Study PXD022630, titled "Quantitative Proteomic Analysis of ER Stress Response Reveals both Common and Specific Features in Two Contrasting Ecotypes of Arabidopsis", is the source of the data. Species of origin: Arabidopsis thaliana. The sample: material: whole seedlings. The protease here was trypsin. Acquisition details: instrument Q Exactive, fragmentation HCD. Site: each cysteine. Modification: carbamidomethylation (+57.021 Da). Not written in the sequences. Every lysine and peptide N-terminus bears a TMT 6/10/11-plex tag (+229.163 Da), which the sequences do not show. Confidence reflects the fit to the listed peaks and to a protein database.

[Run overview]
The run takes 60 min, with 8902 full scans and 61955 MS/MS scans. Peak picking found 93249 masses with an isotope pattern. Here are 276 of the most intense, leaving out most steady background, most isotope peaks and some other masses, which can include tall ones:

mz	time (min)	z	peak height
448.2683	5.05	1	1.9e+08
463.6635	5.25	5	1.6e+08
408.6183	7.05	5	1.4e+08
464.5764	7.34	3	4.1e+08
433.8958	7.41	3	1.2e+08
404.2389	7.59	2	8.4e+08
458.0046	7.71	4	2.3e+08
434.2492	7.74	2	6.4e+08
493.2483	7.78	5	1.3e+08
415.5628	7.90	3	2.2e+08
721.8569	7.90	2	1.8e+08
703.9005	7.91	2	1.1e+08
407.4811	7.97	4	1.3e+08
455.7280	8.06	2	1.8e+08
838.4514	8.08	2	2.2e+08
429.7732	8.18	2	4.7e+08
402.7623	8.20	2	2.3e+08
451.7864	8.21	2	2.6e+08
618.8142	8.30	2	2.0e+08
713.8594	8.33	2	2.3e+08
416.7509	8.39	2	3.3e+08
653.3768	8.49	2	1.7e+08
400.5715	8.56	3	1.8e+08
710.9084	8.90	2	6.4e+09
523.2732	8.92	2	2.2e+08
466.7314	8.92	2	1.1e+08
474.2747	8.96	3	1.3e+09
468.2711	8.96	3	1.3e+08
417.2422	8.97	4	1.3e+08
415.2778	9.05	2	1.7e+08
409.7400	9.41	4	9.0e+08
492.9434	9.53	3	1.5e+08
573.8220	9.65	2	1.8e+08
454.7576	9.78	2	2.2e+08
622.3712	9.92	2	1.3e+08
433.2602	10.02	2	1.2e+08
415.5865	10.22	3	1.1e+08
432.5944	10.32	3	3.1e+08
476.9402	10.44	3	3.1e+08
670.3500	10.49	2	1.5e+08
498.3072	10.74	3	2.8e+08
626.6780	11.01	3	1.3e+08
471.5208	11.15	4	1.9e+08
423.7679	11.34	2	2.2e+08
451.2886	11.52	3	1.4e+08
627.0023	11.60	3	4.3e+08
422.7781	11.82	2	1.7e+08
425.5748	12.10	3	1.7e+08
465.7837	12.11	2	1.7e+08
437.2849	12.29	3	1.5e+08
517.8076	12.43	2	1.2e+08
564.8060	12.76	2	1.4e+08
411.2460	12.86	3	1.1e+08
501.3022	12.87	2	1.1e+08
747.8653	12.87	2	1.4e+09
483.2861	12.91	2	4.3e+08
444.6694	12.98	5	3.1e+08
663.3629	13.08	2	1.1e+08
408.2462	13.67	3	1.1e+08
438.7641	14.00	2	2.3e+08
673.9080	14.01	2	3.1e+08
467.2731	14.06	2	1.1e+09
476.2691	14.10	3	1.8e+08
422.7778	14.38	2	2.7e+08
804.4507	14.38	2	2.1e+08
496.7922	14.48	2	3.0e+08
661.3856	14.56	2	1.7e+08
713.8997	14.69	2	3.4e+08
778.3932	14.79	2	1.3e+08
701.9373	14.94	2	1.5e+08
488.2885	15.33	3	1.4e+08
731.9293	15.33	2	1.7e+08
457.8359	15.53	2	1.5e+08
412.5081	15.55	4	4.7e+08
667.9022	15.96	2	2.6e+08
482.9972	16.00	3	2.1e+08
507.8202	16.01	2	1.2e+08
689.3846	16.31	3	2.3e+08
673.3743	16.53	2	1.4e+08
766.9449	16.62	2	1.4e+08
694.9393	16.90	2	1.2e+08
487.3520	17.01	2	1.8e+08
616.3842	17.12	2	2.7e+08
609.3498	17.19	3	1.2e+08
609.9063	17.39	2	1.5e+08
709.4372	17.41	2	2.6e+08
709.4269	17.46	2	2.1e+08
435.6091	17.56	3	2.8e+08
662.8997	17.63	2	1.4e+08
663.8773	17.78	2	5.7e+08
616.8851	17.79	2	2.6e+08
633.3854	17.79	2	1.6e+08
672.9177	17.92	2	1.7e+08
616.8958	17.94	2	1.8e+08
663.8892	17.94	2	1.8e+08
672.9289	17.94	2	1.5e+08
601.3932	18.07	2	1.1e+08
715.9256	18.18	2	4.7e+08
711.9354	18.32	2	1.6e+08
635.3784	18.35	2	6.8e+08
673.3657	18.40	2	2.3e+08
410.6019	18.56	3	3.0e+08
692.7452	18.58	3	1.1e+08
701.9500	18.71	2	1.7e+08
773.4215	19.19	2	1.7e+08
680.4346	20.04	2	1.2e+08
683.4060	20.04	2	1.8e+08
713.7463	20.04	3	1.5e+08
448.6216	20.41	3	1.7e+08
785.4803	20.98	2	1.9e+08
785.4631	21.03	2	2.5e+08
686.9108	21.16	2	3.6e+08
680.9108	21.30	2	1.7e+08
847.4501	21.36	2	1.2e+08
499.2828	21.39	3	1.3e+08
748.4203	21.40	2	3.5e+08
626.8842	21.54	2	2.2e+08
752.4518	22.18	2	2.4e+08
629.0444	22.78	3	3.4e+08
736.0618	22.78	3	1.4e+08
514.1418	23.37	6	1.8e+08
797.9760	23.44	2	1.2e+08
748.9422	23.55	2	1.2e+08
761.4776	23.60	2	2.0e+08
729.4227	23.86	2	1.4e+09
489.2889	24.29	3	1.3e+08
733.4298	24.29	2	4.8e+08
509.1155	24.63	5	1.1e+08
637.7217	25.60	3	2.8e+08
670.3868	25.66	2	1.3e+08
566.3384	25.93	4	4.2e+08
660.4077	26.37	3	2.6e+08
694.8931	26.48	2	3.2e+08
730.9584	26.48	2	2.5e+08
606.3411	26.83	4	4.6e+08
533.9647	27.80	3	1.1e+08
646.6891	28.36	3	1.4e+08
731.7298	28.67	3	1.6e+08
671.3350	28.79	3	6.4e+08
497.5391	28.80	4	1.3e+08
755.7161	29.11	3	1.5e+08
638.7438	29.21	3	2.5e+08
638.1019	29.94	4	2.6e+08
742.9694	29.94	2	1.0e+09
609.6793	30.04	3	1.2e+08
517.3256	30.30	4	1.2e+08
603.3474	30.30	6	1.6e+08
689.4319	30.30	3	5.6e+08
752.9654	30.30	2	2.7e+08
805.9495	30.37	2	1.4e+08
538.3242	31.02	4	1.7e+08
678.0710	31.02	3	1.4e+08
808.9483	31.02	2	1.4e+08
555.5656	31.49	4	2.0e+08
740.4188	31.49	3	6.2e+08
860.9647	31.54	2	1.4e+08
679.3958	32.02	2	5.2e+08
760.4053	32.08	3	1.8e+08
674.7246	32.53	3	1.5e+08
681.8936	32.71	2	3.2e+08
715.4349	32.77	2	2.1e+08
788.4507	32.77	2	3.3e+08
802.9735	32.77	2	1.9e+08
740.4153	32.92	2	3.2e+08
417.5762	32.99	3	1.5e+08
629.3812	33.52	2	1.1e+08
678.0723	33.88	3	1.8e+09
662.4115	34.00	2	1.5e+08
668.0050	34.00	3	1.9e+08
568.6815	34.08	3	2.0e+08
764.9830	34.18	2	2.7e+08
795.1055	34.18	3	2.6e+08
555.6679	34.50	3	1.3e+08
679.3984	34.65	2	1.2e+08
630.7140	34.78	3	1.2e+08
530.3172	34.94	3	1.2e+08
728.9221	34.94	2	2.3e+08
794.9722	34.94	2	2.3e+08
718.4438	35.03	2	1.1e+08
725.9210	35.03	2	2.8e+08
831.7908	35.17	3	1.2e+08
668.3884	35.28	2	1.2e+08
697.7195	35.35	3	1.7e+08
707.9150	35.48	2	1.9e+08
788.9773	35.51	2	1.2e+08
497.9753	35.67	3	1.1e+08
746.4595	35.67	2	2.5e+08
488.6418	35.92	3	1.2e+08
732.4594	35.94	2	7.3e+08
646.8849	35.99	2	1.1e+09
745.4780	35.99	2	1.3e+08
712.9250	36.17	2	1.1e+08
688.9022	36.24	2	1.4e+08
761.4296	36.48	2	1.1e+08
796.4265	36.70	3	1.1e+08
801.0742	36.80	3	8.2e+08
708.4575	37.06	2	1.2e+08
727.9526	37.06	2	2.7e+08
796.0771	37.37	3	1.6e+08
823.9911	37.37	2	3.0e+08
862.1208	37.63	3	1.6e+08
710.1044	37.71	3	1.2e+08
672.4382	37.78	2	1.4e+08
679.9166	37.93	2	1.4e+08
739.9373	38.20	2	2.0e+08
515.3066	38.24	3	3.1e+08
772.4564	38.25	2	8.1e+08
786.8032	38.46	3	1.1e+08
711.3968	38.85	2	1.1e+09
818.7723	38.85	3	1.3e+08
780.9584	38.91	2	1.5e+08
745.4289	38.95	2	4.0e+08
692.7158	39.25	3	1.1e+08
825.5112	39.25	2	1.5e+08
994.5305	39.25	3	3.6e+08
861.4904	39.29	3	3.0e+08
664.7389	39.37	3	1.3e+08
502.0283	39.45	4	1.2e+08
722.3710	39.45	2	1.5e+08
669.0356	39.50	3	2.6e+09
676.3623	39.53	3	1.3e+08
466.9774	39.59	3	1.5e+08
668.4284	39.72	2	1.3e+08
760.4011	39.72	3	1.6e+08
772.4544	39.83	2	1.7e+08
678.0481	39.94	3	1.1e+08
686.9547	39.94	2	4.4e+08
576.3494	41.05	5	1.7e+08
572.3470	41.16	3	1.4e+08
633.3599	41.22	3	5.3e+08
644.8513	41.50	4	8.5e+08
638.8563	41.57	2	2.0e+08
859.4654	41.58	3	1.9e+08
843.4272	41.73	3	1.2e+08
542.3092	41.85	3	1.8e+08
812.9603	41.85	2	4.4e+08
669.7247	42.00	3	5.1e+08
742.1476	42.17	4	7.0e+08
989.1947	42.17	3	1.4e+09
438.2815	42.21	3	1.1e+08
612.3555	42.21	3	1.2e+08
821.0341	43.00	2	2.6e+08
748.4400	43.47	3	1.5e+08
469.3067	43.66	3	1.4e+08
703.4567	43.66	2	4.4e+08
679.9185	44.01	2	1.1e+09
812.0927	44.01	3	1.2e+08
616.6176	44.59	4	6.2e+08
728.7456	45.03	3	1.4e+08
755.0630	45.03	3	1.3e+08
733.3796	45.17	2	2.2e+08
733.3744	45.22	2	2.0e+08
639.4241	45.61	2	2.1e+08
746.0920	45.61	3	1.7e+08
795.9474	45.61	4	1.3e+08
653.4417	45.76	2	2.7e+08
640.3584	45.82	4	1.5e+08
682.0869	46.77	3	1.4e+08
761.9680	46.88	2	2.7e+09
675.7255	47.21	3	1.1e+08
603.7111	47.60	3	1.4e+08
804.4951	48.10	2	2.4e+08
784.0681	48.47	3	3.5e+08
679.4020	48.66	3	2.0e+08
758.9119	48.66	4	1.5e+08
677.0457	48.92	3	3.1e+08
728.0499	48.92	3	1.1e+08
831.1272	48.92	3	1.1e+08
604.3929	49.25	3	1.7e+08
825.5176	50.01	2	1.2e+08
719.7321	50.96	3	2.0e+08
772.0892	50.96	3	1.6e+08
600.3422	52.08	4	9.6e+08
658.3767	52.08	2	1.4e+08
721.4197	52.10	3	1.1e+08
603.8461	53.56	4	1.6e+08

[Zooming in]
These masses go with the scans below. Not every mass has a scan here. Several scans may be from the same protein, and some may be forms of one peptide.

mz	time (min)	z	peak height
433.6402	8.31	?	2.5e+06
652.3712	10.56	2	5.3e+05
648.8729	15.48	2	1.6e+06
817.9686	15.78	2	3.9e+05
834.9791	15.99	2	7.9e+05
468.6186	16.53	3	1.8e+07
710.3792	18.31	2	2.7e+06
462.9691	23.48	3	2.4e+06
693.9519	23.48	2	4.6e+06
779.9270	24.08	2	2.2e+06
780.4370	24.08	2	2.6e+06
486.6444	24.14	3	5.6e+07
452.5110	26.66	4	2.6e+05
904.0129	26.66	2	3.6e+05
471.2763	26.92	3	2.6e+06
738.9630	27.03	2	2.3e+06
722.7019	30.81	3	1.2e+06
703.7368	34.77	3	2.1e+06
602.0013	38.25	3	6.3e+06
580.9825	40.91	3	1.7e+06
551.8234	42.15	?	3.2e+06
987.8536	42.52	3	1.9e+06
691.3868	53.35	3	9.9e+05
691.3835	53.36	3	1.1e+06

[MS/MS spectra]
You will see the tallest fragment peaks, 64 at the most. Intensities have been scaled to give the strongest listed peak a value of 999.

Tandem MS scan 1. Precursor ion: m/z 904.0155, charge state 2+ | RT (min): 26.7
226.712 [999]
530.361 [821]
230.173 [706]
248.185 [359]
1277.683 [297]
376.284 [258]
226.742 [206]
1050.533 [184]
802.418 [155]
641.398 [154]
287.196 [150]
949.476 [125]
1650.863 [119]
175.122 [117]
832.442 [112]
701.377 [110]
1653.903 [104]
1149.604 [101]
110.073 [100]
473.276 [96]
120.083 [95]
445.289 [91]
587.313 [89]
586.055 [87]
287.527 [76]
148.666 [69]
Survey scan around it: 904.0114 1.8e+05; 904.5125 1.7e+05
Peaks accounted for:
376.284,y1
530.361,y3
287.196,b1
473.276,b2
587.313,b4
701.377,b5
802.418,b6
949.476,b7
1050.533,b8
1149.604,b9
1277.683,b10
641.398,y4-NH3
445.289,a2
120.083,imm. F
230.173,whole tag
Putative peptide: GWGGNTFTVQPGK (confidence 99%)
From: At4g22010 (SKS4, O65449)

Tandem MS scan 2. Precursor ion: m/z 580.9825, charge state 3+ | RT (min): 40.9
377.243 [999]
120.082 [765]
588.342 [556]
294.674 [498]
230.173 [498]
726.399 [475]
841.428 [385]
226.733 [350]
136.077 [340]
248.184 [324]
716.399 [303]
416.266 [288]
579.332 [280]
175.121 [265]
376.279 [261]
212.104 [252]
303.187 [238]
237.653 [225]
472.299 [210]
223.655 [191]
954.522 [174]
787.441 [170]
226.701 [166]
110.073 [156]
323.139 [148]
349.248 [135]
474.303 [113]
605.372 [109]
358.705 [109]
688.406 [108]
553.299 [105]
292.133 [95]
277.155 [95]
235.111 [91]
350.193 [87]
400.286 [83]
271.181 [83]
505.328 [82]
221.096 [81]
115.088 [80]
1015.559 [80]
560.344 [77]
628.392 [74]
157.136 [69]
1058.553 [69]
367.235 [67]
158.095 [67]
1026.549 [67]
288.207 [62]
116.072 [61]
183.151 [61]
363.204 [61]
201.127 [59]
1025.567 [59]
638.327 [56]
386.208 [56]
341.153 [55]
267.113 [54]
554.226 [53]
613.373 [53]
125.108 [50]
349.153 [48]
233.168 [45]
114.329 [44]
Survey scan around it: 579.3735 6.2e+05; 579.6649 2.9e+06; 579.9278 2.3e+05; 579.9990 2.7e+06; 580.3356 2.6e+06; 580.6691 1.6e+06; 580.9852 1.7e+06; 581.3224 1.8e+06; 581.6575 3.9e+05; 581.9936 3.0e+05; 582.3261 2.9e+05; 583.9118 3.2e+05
Peaks accounted for:
175.121,y1
288.207,y2
416.266,y4
579.332,y5
726.399,y6
841.428,y7
954.522,y8
1025.567,y9
377.243,b1
474.303,b2
588.342,b3
716.399,b4
787.441,b5
1015.559,b7
158.095,y1-NH3
271.181,y2-NH3
349.248,a1
560.344,a3
688.406,a4
212.104,int PN
221.096,int YG
292.133,int YGA
120.082,imm. F
136.077,imm. Y
230.173,whole tag
Putative peptide: FPNQALDFYGALR (confidence 90%)
From: Ribulose bisphosphate carboxylase/oxygenase activase, chloroplastic (At1g73110, A0A5S9WTY3)

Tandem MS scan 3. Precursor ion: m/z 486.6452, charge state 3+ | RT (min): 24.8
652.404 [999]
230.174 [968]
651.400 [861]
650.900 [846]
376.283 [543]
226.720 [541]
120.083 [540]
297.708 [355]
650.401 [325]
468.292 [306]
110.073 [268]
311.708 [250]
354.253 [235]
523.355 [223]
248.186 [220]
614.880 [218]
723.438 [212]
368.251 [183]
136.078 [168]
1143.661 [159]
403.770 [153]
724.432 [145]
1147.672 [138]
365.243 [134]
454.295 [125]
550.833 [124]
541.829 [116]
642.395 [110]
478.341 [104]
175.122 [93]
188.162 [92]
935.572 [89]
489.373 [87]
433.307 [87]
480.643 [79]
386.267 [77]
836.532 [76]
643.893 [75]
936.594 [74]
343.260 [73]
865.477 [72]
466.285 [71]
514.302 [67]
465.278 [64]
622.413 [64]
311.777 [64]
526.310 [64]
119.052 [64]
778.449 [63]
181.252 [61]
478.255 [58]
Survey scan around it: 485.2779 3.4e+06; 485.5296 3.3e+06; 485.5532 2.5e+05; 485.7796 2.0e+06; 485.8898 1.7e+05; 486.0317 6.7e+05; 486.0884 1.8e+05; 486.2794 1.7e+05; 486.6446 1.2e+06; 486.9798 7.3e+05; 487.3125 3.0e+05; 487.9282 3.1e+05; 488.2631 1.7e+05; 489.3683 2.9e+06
Peaks accounted for:
376.283,y1
523.355,y2
836.532,y5
622.413,b3
311.708,b3++
935.572,b6
468.292,b6++
541.829,b7++
480.643,parent-H2O+++
110.073,imm. H
120.083,imm. F
230.174,whole tag
Putative peptide: HRVVDVFK (confidence 30%); alternatively LERIGHFK (confidence 25%)
More than one sequence is compatible with the scan.
From: hypothetical protein (AT9943_LOCUS4276, A0A7G2E5K6) (or a close relative), if the peptide is right

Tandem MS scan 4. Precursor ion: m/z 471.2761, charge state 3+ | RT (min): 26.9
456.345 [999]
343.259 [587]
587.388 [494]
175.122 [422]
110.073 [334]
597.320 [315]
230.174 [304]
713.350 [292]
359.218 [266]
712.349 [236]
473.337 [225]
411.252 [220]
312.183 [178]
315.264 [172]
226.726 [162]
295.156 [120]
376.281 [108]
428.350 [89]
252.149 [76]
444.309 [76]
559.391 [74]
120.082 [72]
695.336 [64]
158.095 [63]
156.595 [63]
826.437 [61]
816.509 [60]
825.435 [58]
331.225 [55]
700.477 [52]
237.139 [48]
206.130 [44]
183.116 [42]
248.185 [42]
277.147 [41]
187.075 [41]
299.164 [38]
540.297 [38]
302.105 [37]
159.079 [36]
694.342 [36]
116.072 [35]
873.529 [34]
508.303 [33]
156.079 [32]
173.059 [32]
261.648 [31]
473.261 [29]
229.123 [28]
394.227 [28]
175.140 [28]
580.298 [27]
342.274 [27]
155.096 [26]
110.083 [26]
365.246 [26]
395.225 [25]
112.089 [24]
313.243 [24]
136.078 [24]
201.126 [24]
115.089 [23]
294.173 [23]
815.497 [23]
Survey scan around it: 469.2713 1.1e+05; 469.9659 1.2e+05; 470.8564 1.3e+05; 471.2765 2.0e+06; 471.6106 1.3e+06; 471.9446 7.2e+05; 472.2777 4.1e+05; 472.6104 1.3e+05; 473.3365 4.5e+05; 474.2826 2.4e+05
Peaks accounted for:
175.122,y1
312.183,y2
156.595,y2++
411.252,y3
206.130,y3++
540.297,y4
597.320,y5
299.164,y5++
712.349,y6
825.435,y7
343.259,b1
456.345,b2
587.388,b3
700.477,b4
815.497,b5
158.095,y1-NH3
294.173,y2-H2O
295.156,y2-NH3
394.227,y3-NH3
261.648,y4-H2O++
580.298,y5-NH3
694.342,y6-H2O
315.264,a1
428.350,a2
559.391,a3
159.079,int GE-CO
173.059,int DG
187.075,int GE
201.126,int LD-CO
229.123,int LD
237.139,int VH
302.105,int DGE
110.073,imm. H
112.089,imm. R-NH3
230.174,whole tag
826.437,y7 M+1
Putative peptide: LLMLDGEVHR (confidence 99%)
From: DNA repair protein recA homolog 1, chloroplastic (RECA, Q39199)

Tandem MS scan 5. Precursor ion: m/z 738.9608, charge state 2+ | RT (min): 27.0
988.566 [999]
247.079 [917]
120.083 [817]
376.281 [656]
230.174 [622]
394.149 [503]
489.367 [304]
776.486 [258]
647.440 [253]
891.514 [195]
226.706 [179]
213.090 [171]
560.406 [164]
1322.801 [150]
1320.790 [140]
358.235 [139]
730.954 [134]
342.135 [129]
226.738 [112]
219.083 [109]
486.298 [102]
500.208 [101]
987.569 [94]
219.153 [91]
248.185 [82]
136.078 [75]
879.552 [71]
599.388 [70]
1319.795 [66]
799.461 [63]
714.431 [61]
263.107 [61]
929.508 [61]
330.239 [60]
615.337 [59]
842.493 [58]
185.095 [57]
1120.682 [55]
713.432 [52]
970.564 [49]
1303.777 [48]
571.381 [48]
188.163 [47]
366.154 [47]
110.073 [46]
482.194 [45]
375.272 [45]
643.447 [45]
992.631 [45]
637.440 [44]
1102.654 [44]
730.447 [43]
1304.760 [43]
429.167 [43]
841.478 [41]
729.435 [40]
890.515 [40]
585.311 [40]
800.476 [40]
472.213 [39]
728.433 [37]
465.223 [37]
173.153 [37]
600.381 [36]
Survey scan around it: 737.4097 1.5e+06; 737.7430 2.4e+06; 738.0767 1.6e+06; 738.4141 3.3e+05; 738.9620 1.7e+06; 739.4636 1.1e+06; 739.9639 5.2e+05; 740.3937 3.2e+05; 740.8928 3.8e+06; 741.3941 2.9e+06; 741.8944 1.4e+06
Peaks accounted for:
376.281,y1
489.367,y2
358.235,b1
486.298,b2
599.388,b3
713.432,b4
841.478,b5
988.566,b6
1102.654,y7-NH3
970.564,b6-H2O
330.239,a1
571.381,a3
730.447,parent-NH3++
120.083,imm. F
230.174,whole tag
Putative peptide: QQLNQFLK (confidence 99%)
From: hypothetical protein (AT9943_LOCUS4276, A0A7G2E5K6)

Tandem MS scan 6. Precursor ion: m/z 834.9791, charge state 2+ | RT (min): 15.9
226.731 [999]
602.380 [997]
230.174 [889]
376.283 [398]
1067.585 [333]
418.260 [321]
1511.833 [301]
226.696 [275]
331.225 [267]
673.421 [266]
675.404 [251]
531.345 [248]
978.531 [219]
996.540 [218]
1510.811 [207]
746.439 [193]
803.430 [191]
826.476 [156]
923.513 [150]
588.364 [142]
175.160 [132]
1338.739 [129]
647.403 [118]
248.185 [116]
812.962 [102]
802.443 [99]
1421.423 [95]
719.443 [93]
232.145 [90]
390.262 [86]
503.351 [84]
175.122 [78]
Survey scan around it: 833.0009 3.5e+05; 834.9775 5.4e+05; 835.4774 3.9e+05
Peaks accounted for:
376.283,y1
602.380,y3
673.421,y4
923.513,y6
1338.739,y11
331.225,b1
418.260,b2
531.345,b3
588.364,b4
675.404,b5
746.439,b6
996.540,b8
1067.585,b9
978.531,b8-H2O
390.262,a2
503.351,a3
647.403,a5
826.476,parent-NH3++
230.174,whole tag
Putative peptide: TSLGSASYAPEK (confidence 99%)
From: hypothetical protein (AT9943_LOCUS4276, A0A7G2E5K6)

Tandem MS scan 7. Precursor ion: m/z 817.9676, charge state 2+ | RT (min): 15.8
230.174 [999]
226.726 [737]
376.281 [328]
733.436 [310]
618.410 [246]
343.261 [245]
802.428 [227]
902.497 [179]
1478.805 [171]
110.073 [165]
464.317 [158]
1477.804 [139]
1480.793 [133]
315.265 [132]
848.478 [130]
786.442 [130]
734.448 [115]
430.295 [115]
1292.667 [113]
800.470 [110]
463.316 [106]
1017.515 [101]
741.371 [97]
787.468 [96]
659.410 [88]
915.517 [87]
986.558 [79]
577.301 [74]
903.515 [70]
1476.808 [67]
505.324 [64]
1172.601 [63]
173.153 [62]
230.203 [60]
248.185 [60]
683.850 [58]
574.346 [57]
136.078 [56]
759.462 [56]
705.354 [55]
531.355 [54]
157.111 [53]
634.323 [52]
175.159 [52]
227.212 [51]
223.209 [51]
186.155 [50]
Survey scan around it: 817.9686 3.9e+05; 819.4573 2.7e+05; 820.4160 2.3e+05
Peaks accounted for:
376.281,y1
505.324,y2
618.410,y3
733.436,y4
848.478,y5
1292.667,y10
343.261,b1
430.295,b2
531.355,b3
659.410,b5
787.468,b6
902.497,b7
1017.515,b8
315.265,a1
759.462,a6
230.174,whole tag
734.448,y4 M+1
903.515,b7 M+1
Putative peptide: ISTGAQN(+0.98)DLEK (confidence 99%)
From: ATP-dependent zinc metalloprotease FTSH 3, mitochondrial (FTSH3, Q84WU8) (or a close relative)

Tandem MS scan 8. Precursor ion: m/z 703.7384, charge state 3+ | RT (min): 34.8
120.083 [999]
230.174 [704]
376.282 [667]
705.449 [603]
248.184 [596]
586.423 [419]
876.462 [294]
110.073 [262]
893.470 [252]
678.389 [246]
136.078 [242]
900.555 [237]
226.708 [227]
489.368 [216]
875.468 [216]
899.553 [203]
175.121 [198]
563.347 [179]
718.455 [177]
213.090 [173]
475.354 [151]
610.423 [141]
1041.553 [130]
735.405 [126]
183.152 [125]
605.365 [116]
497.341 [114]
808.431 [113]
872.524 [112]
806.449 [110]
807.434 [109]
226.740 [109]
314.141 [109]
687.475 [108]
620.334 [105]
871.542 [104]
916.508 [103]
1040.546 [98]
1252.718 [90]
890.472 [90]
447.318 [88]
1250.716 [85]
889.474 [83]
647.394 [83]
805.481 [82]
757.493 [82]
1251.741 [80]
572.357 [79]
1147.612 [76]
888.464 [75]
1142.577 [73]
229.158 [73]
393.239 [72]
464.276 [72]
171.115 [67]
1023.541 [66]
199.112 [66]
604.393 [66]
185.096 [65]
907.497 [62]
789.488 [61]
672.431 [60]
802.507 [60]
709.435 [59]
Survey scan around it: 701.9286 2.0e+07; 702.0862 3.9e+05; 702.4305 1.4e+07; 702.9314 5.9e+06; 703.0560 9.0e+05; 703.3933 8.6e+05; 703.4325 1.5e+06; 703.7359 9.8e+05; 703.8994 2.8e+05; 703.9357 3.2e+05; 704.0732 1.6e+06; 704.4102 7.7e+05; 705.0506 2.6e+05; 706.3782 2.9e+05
Peaks accounted for:
376.282,y1
489.368,y2
586.423,y3
687.475,y4
802.507,y5
899.553,y6
393.239,b1
464.276,b2
563.347,b3
678.389,b4
735.405,b5
806.449,b6
893.470,b7
1040.546,b8
875.468,b7-H2O
876.462,b7-NH3
171.115,int AV
185.096,int PD-CO
199.112,int TP
213.090,int PD
314.141,int PDT
120.083,imm. F
136.078,imm. Y
230.174,whole tag
Putative peptide: YAVN(+0.98)GASFVAPDTPLK (confidence 99%)
From: At4g22010 (SKS4, O65449)

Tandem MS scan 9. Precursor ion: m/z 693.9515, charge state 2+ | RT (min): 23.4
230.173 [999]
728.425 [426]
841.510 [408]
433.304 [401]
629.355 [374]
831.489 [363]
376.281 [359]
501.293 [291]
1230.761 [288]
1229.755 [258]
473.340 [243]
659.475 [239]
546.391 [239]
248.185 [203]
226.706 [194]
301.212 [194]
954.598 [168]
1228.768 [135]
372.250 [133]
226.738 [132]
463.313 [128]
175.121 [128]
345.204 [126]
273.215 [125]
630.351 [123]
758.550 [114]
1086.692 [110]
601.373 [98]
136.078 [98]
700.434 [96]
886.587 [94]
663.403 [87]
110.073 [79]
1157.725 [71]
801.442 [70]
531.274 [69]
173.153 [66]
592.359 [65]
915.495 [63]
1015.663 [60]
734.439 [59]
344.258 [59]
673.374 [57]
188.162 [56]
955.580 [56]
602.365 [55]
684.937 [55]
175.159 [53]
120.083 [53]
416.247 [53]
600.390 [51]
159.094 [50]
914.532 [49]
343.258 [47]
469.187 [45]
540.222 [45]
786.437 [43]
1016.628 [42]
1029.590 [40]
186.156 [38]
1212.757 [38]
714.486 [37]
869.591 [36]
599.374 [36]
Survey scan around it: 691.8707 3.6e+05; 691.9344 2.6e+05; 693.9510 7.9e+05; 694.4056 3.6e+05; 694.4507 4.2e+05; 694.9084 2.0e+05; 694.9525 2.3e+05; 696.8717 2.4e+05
Peaks accounted for:
376.281,y1
433.304,y2
546.391,y3
659.475,y4
758.550,y5
1086.692,y8
301.212,b1
372.250,b2
501.293,b3
629.355,b4
728.425,b5
841.510,b6
954.598,b7
273.215,a1
344.258,a2
700.434,a5
230.173,whole tag
630.351,b4 M+1
Putative peptide: AAEQVLIGK (confidence 99%)
From: ATP-dependent zinc metalloprotease FTSH 3, mitochondrial (FTSH3, Q84WU8)

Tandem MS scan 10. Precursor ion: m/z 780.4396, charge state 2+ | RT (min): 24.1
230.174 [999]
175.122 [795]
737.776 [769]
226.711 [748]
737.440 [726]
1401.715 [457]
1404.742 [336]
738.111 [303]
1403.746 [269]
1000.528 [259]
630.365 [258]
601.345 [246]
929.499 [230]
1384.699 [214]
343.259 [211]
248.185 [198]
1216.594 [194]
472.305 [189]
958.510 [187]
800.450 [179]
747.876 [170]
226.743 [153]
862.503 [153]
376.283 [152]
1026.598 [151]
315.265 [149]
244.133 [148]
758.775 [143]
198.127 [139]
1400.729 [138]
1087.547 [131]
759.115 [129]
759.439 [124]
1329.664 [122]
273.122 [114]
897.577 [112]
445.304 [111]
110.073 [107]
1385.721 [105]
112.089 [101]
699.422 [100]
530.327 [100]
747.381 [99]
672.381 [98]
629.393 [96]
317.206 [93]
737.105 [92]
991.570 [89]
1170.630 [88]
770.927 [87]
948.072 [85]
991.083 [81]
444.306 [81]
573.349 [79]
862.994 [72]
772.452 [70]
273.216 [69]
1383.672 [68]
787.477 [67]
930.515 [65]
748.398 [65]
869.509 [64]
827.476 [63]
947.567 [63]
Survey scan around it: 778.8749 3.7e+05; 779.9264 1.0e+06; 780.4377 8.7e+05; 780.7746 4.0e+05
Peaks accounted for:
175.122,y1
630.365,y6
958.510,y9
1087.547,y10
1216.594,y11
343.259,b1
472.305,b2
601.345,b3
672.381,b4
800.450,b5
929.499,b6
1000.528,b7
1170.630,b9
1384.699,b11
273.122,y2-NH3
315.265,a1
444.306,a2
573.349,a3
772.452,a5
770.927,parent-H2O++
112.089,imm. R-NH3
230.174,whole tag
930.515,b6 M+1
1385.721,b11 M+1
Putative peptide: LEEAQEALGVDR selected as M+1 (confidence 90%)
From: ATP-dependent zinc metalloprotease FTSH 3, mitochondrial (FTSH3, Q84WU8)

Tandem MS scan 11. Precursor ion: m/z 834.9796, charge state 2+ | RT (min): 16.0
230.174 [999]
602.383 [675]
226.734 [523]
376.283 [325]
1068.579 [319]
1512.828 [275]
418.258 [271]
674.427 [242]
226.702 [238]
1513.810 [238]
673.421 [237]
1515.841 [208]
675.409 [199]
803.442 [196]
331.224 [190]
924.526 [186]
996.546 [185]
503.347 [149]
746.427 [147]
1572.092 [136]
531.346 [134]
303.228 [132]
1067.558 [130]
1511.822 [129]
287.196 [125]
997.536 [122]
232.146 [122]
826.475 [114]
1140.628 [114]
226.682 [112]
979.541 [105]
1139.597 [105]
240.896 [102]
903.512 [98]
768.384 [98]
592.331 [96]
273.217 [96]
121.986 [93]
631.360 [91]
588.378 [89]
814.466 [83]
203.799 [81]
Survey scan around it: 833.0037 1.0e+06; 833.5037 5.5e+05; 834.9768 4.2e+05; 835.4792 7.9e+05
Same precursor as scan 6 and at about the same time. Shared peaks include scan 6's b2, b3, b5, b6, b8, y1, y3 and y4.
Peaks accounted for:
376.283,y1
602.383,y3
673.421,y4
331.224,b1
418.258,b2
531.346,b3
675.409,b5
746.427,b6
996.546,b8
303.228,a1
503.347,a3
826.475,parent-NH3++
230.174,whole tag
997.536,b8 M+1
Putative peptide: TSLGSASYAPEK (confidence 99%)
From: hypothetical protein (AT9943_LOCUS4276, A0A7G2E5K6)

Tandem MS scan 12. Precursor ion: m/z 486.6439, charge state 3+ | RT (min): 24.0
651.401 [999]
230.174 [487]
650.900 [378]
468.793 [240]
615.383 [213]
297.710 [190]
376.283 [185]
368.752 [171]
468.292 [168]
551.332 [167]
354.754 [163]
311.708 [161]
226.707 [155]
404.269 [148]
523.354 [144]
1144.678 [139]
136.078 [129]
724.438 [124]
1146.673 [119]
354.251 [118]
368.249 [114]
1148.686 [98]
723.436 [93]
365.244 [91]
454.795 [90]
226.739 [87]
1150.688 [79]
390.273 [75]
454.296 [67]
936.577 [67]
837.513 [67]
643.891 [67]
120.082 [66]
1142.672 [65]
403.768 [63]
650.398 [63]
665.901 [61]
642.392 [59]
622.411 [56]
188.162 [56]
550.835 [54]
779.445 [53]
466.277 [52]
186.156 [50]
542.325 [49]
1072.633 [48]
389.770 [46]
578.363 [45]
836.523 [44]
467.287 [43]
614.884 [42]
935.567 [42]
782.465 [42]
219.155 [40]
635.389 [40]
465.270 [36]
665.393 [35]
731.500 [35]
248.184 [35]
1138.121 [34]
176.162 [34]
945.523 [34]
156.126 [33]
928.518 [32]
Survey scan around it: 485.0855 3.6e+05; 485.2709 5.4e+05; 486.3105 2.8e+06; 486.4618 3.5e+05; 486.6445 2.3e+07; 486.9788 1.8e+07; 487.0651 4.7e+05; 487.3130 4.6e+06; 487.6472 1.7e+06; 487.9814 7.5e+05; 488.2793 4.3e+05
Peaks accounted for:
376.283,y1
523.354,y2
622.411,b3
311.708,b3++
935.567,b6
468.292,b6++
120.082,imm. F
230.174,whole tag
Putative peptide: HRVVDVFK (confidence 55%)
From: hypothetical protein (AT9943_LOCUS4276, A0A7G2E5K6) (or a close relative), if the peptide is right

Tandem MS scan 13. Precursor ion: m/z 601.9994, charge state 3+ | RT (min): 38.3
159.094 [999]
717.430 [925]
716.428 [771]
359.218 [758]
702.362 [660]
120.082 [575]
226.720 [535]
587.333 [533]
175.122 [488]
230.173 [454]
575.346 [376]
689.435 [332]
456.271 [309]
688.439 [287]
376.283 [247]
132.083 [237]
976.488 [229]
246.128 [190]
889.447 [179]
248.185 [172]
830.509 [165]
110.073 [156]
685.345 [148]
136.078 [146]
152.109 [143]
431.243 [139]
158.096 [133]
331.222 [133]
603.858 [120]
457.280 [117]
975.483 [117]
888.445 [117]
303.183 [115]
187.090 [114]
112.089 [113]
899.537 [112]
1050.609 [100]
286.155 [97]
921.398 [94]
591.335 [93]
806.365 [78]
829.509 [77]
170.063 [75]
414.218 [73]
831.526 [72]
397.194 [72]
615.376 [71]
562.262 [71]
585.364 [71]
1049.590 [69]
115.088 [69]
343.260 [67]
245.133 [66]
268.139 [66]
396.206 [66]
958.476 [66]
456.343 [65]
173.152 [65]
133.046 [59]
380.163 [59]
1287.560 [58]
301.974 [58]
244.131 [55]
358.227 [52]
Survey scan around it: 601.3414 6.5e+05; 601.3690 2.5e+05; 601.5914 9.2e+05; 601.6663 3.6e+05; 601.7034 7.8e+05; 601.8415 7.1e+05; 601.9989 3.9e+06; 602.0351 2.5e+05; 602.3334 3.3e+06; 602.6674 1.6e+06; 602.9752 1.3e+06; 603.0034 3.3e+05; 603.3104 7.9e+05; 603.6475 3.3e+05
Peaks accounted for:
175.122,y1
303.183,y2
431.243,y3
587.333,y5
702.362,y6
888.445,y7
975.483,y8
359.218,b1
456.271,b2
716.428,b4
829.509,b5
158.096,y1-NH3
286.155,y2-NH3
414.218,y3-NH3
685.345,y6-NH3
331.222,a1
575.346,a3
688.439,a4
245.133,int PF
112.089,imm. R-NH3
120.082,imm. F
159.094,imm. W
230.173,whole tag
457.280,b2 M+1
Putative peptide: EPFLISWN(+0.98)GVQQR (confidence 99%)
From: At4g22010 (SKS4, O65449)

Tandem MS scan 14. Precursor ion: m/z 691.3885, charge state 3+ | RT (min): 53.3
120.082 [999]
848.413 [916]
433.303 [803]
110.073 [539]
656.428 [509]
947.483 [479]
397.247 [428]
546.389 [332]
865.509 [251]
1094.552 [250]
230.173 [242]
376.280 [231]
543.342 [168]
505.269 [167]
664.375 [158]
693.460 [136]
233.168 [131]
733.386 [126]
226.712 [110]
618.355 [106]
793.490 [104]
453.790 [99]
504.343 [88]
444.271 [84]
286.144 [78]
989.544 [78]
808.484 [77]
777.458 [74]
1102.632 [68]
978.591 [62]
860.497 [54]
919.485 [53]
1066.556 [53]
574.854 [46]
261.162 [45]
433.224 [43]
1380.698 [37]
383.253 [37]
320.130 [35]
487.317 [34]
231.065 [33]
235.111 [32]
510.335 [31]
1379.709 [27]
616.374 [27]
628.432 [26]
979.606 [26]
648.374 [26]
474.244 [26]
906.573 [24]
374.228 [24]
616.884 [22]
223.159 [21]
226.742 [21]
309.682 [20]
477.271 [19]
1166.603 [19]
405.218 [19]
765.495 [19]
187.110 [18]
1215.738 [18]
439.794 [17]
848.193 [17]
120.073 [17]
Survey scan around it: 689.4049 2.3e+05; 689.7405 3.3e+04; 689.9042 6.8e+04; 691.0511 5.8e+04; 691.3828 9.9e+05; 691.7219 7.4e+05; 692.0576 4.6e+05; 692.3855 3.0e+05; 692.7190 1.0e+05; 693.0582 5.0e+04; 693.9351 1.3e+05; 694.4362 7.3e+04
Peaks accounted for:
376.280,y1
433.303,y2
546.389,y3
693.460,y4
808.484,y5
865.509,y6
978.591,y7
374.228,b2
505.269,b3
618.355,b4
733.386,b5
848.413,b6
947.483,b7
1094.552,b8
477.271,a3
919.485,a7
1066.556,a8
231.065,int DD
233.168,int FI-CO
261.162,int FI
286.144,int IGD
320.130,int GDF
120.082,imm. F
230.173,whole tag
979.606,y7 M+1
Putative peptide: SGMIDDVFIGDFLGK (confidence 99%)
From: Ribulose bisphosphate carboxylase/oxygenase activase, chloroplastic (At1g73110, A0A5S9WTY3)
Apparently also in the isolation window: VDVIHILEM(+15.99)LCQK (3+, m/z 691.40): b2 444.271, y2 504.343, b3 543.342, b4 656.428, y3 664.375, y4 777.458, b5 793.490, b6 906.573

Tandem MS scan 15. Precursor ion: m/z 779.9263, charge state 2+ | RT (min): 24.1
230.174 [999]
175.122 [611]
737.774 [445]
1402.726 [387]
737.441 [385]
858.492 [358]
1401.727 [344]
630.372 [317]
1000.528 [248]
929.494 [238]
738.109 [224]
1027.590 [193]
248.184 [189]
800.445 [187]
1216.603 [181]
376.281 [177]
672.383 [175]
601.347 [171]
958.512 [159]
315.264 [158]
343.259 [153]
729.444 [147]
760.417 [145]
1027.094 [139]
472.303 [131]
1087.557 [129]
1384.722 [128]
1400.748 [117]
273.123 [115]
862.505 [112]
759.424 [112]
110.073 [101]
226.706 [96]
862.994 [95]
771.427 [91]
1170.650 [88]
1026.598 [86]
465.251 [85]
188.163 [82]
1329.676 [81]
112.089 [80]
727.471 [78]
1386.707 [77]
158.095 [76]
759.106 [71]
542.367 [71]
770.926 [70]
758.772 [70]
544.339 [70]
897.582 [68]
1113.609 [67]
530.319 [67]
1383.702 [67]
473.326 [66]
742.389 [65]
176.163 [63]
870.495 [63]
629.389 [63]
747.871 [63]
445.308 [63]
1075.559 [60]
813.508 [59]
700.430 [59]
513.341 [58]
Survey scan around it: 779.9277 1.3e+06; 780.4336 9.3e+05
Peaks accounted for:
175.122,y1
630.372,y6
759.424,y7
958.512,y9
1087.557,y10
1216.603,y11
343.259,b1
472.303,b2
601.347,b3
672.383,b4
800.445,b5
929.494,b6
1000.528,b7
1113.609,b8
1170.650,b9
1384.722,b11
158.095,y1-NH3
273.123,y2-NH3
742.389,y7-NH3
315.264,a1
770.926,parent-H2O++
771.427,parent-NH3++
112.089,imm. R-NH3
230.174,whole tag
Putative peptide: LEEAQEALGVDR (confidence 99%)
From: ATP-dependent zinc metalloprotease FTSH 3, mitochondrial (FTSH3, Q84WU8)

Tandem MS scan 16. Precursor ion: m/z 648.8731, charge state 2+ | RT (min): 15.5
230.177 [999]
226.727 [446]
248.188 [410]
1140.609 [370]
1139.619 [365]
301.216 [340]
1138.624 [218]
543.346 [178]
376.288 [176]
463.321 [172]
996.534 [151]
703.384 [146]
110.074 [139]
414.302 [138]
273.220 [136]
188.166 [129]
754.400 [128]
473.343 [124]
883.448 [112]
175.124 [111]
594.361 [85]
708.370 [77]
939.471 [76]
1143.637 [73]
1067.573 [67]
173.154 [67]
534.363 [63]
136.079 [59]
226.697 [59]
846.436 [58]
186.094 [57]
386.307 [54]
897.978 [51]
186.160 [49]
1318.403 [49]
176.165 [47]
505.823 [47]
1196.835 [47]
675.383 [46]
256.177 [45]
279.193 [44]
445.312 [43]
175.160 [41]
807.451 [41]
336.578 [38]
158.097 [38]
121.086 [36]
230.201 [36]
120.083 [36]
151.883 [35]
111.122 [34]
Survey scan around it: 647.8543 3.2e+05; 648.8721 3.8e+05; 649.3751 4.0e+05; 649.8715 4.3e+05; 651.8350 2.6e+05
Peaks accounted for:
376.288,y1
463.321,y2
594.361,y3
754.400,y4
883.448,y5
996.534,y6
301.216,b1
414.302,b2
543.346,b3
703.384,b4
445.312,y2-H2O
273.220,a1
386.307,a2
675.383,a4
230.177,whole tag
Putative peptide: ALECMSK (confidence 99%)
From: hypothetical protein (AT9943_LOCUS4276, A0A7G2E5K6)

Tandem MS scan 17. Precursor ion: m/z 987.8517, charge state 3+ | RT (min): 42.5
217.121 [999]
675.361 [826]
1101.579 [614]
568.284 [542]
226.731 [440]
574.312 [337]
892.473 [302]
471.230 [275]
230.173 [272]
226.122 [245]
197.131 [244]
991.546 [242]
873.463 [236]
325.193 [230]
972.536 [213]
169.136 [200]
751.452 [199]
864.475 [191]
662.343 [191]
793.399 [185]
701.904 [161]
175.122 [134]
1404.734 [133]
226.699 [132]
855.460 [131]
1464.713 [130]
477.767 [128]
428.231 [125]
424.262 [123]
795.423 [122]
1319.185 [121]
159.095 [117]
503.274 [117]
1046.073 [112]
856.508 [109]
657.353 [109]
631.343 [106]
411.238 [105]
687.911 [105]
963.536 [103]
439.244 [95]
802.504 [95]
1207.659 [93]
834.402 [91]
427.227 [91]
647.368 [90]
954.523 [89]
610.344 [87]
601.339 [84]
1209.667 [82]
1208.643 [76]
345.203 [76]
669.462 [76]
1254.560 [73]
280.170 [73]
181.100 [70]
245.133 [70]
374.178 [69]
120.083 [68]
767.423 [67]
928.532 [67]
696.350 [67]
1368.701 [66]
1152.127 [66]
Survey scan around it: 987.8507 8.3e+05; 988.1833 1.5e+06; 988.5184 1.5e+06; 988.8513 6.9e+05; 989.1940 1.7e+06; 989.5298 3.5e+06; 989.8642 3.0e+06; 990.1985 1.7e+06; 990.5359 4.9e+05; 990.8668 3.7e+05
Peaks accounted for:
217.121,y2
1207.659,y11
345.203,b1
503.274,b3
574.312,b4
675.361,b5
873.463,b7
972.536,b8
1101.579,b9
657.353,b5-H2O
855.460,b7-H2O
954.523,b8-H2O
647.368,a5
226.122,int GAP
325.193,int PQV
374.178,int PFE
424.262,int PQVV
427.227,int PTVE
439.244,int PPPF
471.230,int PPFE
568.284,int PPPFE
696.350,int PPFEPQ
120.083,imm. F
230.173,whole tag
1208.643,y11 M+1
Putative peptide: DSAATPTVEPVVDDGAPPPFEPQVVPT (confidence 90%)
From: ATP-dependent zinc metalloprotease FTSH 3, mitochondrial (FTSH3, Q84WU8)

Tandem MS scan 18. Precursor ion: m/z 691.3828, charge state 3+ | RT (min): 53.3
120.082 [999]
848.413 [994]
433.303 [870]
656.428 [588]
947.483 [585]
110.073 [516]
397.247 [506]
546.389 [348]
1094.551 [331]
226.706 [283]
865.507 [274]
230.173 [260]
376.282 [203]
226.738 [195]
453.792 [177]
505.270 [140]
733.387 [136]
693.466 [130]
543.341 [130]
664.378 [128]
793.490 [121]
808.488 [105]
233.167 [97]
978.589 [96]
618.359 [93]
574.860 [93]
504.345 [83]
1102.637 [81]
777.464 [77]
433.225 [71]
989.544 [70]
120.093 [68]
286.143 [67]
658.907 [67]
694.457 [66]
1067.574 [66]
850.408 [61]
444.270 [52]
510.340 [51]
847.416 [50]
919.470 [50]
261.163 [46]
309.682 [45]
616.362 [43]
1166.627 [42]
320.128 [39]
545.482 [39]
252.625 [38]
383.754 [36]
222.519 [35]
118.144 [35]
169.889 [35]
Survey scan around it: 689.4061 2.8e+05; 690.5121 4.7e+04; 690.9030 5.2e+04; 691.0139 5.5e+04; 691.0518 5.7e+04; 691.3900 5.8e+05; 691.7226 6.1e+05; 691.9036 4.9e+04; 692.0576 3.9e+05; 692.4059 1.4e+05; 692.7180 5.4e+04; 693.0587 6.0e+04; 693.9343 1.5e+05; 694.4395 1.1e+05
The same precursor as scan 14 and at about the same time. The peaks in common include that scan's b8, y1, y2, y3, y4, y5, y6 and y7.
Peaks accounted for:
376.282,y1
433.303,y2
546.389,y3
693.466,y4
808.488,y5
865.507,y6
978.589,y7
505.270,b3
618.359,b4
733.387,b5
848.413,b6
947.483,b7
1094.551,b8
233.167,int FI-CO
261.163,int FI
286.143,int IGD
320.128,int GDF
120.082,imm. F
230.173,whole tag
Putative peptide: SGMIDDVFIGDFLGK (confidence 99%)
From: Ribulose bisphosphate carboxylase/oxygenase activase, chloroplastic (At1g73110, A0A5S9WTY3)
Apparently also in the isolation window: VDVIHILEM(+15.99)LCQK (3+, m/z 691.40): b2 444.270, y2 504.345, b3 543.341, b4 656.428, y3 664.378, y4 777.464, b5 793.490, y7 1166.627

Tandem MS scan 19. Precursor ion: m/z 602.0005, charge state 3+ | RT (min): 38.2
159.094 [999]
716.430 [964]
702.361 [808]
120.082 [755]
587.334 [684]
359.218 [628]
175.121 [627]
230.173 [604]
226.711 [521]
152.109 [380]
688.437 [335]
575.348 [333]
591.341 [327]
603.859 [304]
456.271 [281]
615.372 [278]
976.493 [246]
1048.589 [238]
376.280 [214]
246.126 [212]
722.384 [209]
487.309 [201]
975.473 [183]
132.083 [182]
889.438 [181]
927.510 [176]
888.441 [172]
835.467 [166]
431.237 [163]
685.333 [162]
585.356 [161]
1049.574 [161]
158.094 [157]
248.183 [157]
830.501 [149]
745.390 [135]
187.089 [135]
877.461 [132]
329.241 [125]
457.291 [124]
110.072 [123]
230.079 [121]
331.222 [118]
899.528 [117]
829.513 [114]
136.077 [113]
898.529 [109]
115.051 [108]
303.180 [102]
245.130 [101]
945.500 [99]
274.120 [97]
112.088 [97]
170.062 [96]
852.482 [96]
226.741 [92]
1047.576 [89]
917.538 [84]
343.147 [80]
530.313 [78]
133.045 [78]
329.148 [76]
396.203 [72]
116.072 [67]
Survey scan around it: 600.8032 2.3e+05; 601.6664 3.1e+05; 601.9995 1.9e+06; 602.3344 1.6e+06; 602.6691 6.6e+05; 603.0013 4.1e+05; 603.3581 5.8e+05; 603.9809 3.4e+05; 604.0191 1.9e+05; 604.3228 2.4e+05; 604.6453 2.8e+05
The same precursor as scan 13 and at about the same time. The peaks in common include that scan's b5, y1, y2, y3, y5, y6, y7 and y8.
Peaks accounted for:
175.121,y1
303.180,y2
431.237,y3
530.313,y4
587.334,y5
702.361,y6
888.441,y7
975.473,y8
359.218,b1
456.271,b2
716.430,b4
829.513,b5
158.094,y1-NH3
685.333,y6-NH3
898.529,b6-H2O
331.222,a1
575.348,a3
688.437,a4
245.130,int PF
246.126,int SW-CO
274.120,int SW
112.088,imm. R-NH3
120.082,imm. F
159.094,imm. W
230.173,whole tag
889.438,y7 M+1
899.528,b6-H2O M+1
Putative peptide: EPFLISWN(+0.98)GVQQR (confidence 99%)
From: At4g22010 (SKS4, O65449)

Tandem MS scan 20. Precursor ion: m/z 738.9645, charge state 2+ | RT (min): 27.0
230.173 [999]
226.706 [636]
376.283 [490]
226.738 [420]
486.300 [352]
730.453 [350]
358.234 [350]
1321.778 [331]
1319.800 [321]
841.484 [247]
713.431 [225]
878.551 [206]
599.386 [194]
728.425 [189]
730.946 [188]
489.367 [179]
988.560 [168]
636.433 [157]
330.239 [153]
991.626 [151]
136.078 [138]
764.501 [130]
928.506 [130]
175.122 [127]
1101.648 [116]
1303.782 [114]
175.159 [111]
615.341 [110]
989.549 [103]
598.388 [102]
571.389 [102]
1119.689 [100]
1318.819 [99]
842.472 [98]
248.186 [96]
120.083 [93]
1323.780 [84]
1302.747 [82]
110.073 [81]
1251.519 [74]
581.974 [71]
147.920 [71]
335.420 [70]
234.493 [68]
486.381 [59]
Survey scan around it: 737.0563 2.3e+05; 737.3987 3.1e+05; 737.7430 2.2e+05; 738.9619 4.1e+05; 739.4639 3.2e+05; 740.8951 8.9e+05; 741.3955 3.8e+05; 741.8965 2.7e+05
The same precursor as scan 5 and at about the same time. Shared peaks include scan 5's b1, b2, b3, b4, b5, b6, y1 and y2.
Peaks accounted for:
376.283,y1
489.367,y2
636.433,y3
764.501,y4
878.551,y5
991.626,y6
1119.689,y7
358.234,b1
486.300,b2
599.386,b3
713.431,b4
841.484,b5
988.560,b6
1101.648,b7
330.239,a1
571.389,a3
730.453,parent-NH3++
120.083,imm. F
230.173,whole tag
730.946,parent-NH3++ M+1
989.549,b6 M+1
Putative peptide: QQLNQFLK (confidence 99%)
From: hypothetical protein (AT9943_LOCUS4276, A0A7G2E5K6)

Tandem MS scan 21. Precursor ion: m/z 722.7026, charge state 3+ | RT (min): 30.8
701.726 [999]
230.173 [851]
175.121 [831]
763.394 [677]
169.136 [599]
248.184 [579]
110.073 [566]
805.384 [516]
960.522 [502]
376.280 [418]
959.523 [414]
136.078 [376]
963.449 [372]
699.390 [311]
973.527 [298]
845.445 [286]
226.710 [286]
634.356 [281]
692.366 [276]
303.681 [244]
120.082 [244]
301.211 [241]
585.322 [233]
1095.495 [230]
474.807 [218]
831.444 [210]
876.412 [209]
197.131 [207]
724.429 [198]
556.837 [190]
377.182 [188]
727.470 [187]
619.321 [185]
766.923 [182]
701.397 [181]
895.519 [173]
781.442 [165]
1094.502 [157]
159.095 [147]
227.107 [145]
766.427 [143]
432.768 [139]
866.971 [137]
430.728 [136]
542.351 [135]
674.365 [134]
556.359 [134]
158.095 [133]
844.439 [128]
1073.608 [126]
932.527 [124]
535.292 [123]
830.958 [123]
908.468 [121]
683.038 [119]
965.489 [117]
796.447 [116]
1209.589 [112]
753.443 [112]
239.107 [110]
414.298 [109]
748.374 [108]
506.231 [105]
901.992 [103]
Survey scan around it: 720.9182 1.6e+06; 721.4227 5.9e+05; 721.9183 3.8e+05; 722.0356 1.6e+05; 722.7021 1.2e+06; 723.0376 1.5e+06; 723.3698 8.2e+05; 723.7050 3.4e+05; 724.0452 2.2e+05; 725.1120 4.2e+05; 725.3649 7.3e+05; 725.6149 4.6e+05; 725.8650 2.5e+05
Peaks accounted for:
175.121,y1
377.182,y3
506.231,y4
619.321,y5
748.374,y6
805.384,y7
876.412,y8
963.449,y9
1094.502,y10
535.292,b3
634.356,b4
763.394,b5
959.523,b7
158.095,y1-NH3
796.447,b6-CH4SO
895.519,b7-CH4SO
230.173,whole tag
960.522,b7 M+1
Putative peptide: TM(+15.99)GVEPVIMSAGELESDR (confidence 99%)
From: Ribulose bisphosphate carboxylase/oxygenase activase, chloroplastic (At1g73110, A0A5S9WTY3)

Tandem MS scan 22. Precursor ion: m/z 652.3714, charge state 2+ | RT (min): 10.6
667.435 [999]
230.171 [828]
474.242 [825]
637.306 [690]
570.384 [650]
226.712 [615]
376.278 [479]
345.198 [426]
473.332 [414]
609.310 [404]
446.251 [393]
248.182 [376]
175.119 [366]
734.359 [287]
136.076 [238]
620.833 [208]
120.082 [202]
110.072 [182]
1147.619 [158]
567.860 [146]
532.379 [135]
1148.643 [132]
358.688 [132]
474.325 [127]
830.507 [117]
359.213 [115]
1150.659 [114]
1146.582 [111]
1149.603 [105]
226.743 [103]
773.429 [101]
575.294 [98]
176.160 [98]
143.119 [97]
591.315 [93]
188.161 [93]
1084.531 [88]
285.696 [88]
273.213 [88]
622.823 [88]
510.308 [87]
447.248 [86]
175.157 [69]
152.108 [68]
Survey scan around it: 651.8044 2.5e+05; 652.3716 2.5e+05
Peaks accounted for:
376.278,y1
473.332,y2
570.384,y3
667.435,y4
830.507,y5
345.198,b1
474.242,b2
637.306,b3
734.359,b4
446.251,a2
609.310,a3
136.076,imm. Y
230.171,whole tag
447.248,a2 M+1
Putative peptide: DEYPPPK (confidence 99%)
From: At4g22010 (SKS4, O65449)

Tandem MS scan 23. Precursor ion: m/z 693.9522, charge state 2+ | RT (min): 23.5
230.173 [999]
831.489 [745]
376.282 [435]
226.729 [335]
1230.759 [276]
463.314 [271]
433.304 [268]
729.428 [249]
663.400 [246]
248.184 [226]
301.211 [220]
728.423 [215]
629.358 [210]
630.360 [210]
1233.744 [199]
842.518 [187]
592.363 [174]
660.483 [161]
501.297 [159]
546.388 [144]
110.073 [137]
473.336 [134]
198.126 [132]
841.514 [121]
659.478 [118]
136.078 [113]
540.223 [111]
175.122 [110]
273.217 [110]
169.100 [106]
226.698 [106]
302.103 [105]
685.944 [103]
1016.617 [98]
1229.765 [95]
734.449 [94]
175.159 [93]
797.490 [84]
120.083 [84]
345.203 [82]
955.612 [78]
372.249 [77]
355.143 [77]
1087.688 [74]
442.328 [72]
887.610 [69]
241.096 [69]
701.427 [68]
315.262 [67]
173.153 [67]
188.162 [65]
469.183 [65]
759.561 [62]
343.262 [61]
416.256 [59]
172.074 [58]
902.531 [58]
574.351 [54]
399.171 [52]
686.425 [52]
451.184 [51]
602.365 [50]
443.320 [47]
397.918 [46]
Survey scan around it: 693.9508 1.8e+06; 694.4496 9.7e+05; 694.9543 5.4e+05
The same precursor as scan 9 and at about the same time. Recurring here: that scan's b3, b4, b5, b6, y1, y2, y3 and y4.
Peaks accounted for:
376.282,y1
433.304,y2
546.388,y3
659.478,y4
301.211,b1
372.249,b2
501.297,b3
629.358,b4
728.423,b5
841.514,b6
273.217,a1
230.173,whole tag
Putative peptide: AAEQVLIGK (confidence 99%)
From: ATP-dependent zinc metalloprotease FTSH 3, mitochondrial (FTSH3, Q84WU8)

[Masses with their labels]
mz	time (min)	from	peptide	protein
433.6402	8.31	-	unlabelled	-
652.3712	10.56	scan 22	DEYPPPK	SKS4
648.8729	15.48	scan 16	ALECMSK	hypothetical protein (A0A7G2E5K6)
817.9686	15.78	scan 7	ISTGAQN(+0.98)DLEK	FTSH3 (or a close relative)
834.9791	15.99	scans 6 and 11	TSLGSASYAPEK	hypothetical protein (A0A7G2E5K6)
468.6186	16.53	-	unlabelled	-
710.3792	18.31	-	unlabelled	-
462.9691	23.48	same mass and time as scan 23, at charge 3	AAEQVLIGK	FTSH3
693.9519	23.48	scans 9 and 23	AAEQVLIGK	FTSH3
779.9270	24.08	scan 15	LEEAQEALGVDR	FTSH3
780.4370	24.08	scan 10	LEEAQEALGVDR selected as M+1	FTSH3
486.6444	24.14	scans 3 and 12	HRVVDVFK (uncertain)	hypothetical protein (A0A7G2E5K6) (or a close relative), if the peptide is right
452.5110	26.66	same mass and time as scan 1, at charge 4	GWGGNTFTVQPGK	SKS4
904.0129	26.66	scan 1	GWGGNTFTVQPGK	SKS4
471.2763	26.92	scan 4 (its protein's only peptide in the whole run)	LLMLDGEVHR	RECA (rests on one peptide)
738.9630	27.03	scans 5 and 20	QQLNQFLK	hypothetical protein (A0A7G2E5K6)
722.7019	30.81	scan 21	TM(+15.99)GVEPVIMSAGELESDR	Ribulose bisphosphate carboxylase/oxygenase activase, chloroplastic (A0A5S9WTY3)
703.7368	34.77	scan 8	YAVN(+0.98)GASFVAPDTPLK	SKS4
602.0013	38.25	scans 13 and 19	EPFLISWN(+0.98)GVQQR	SKS4
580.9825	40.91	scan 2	FPNQALDFYGALR	Ribulose bisphosphate carboxylase/oxygenase activase, chloroplastic (A0A5S9WTY3)
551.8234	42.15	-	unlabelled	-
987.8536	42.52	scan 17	DSAATPTVEPVVDDGAPPPFEPQVVPT	FTSH3
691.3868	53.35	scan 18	SGMIDDVFIGDFLGK	Ribulose bisphosphate carboxylase/oxygenase activase, chloroplastic (A0A5S9WTY3)
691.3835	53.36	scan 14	SGMIDDVFIGDFLGK	Ribulose bisphosphate carboxylase/oxygenase activase, chloroplastic (A0A5S9WTY3)

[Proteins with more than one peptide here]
- Scans 1, 8, 13, 19 and 22: 4 peptides of At4g22010 (SKS4, O65449). These scans cover residues 76-88, 196-208, 364-379 and 519-525 of its 541 residues.
- Scans 2, 14, 18 and 21: 3 peptides of Ribulose bisphosphate carboxylase/oxygenase activase, chloroplastic (At1g73110, A0A5S9WTY3). These scans cover residues 99-113, 187-204 and 344-356 of its 432 residues.
- Scans 5, 6, 11, 16 and 20: 3 peptides of hypothetical protein (AT9943_LOCUS4276, A0A7G2E5K6). These scans cover residues 270-281, 402-409 and 749-755 of its 852 residues. Scans 3 and 12 may belong here too.
- Scans 7, 9, 10, 15, 17 and 23: 4 peptides of ATP-dependent zinc metalloprotease FTSH 3, mitochondrial (FTSH3, Q84WU8). These scans cover residues 234-245, 646-665 and 783-809 of its 809 residues. 1 of the peptides could also come from a close relative.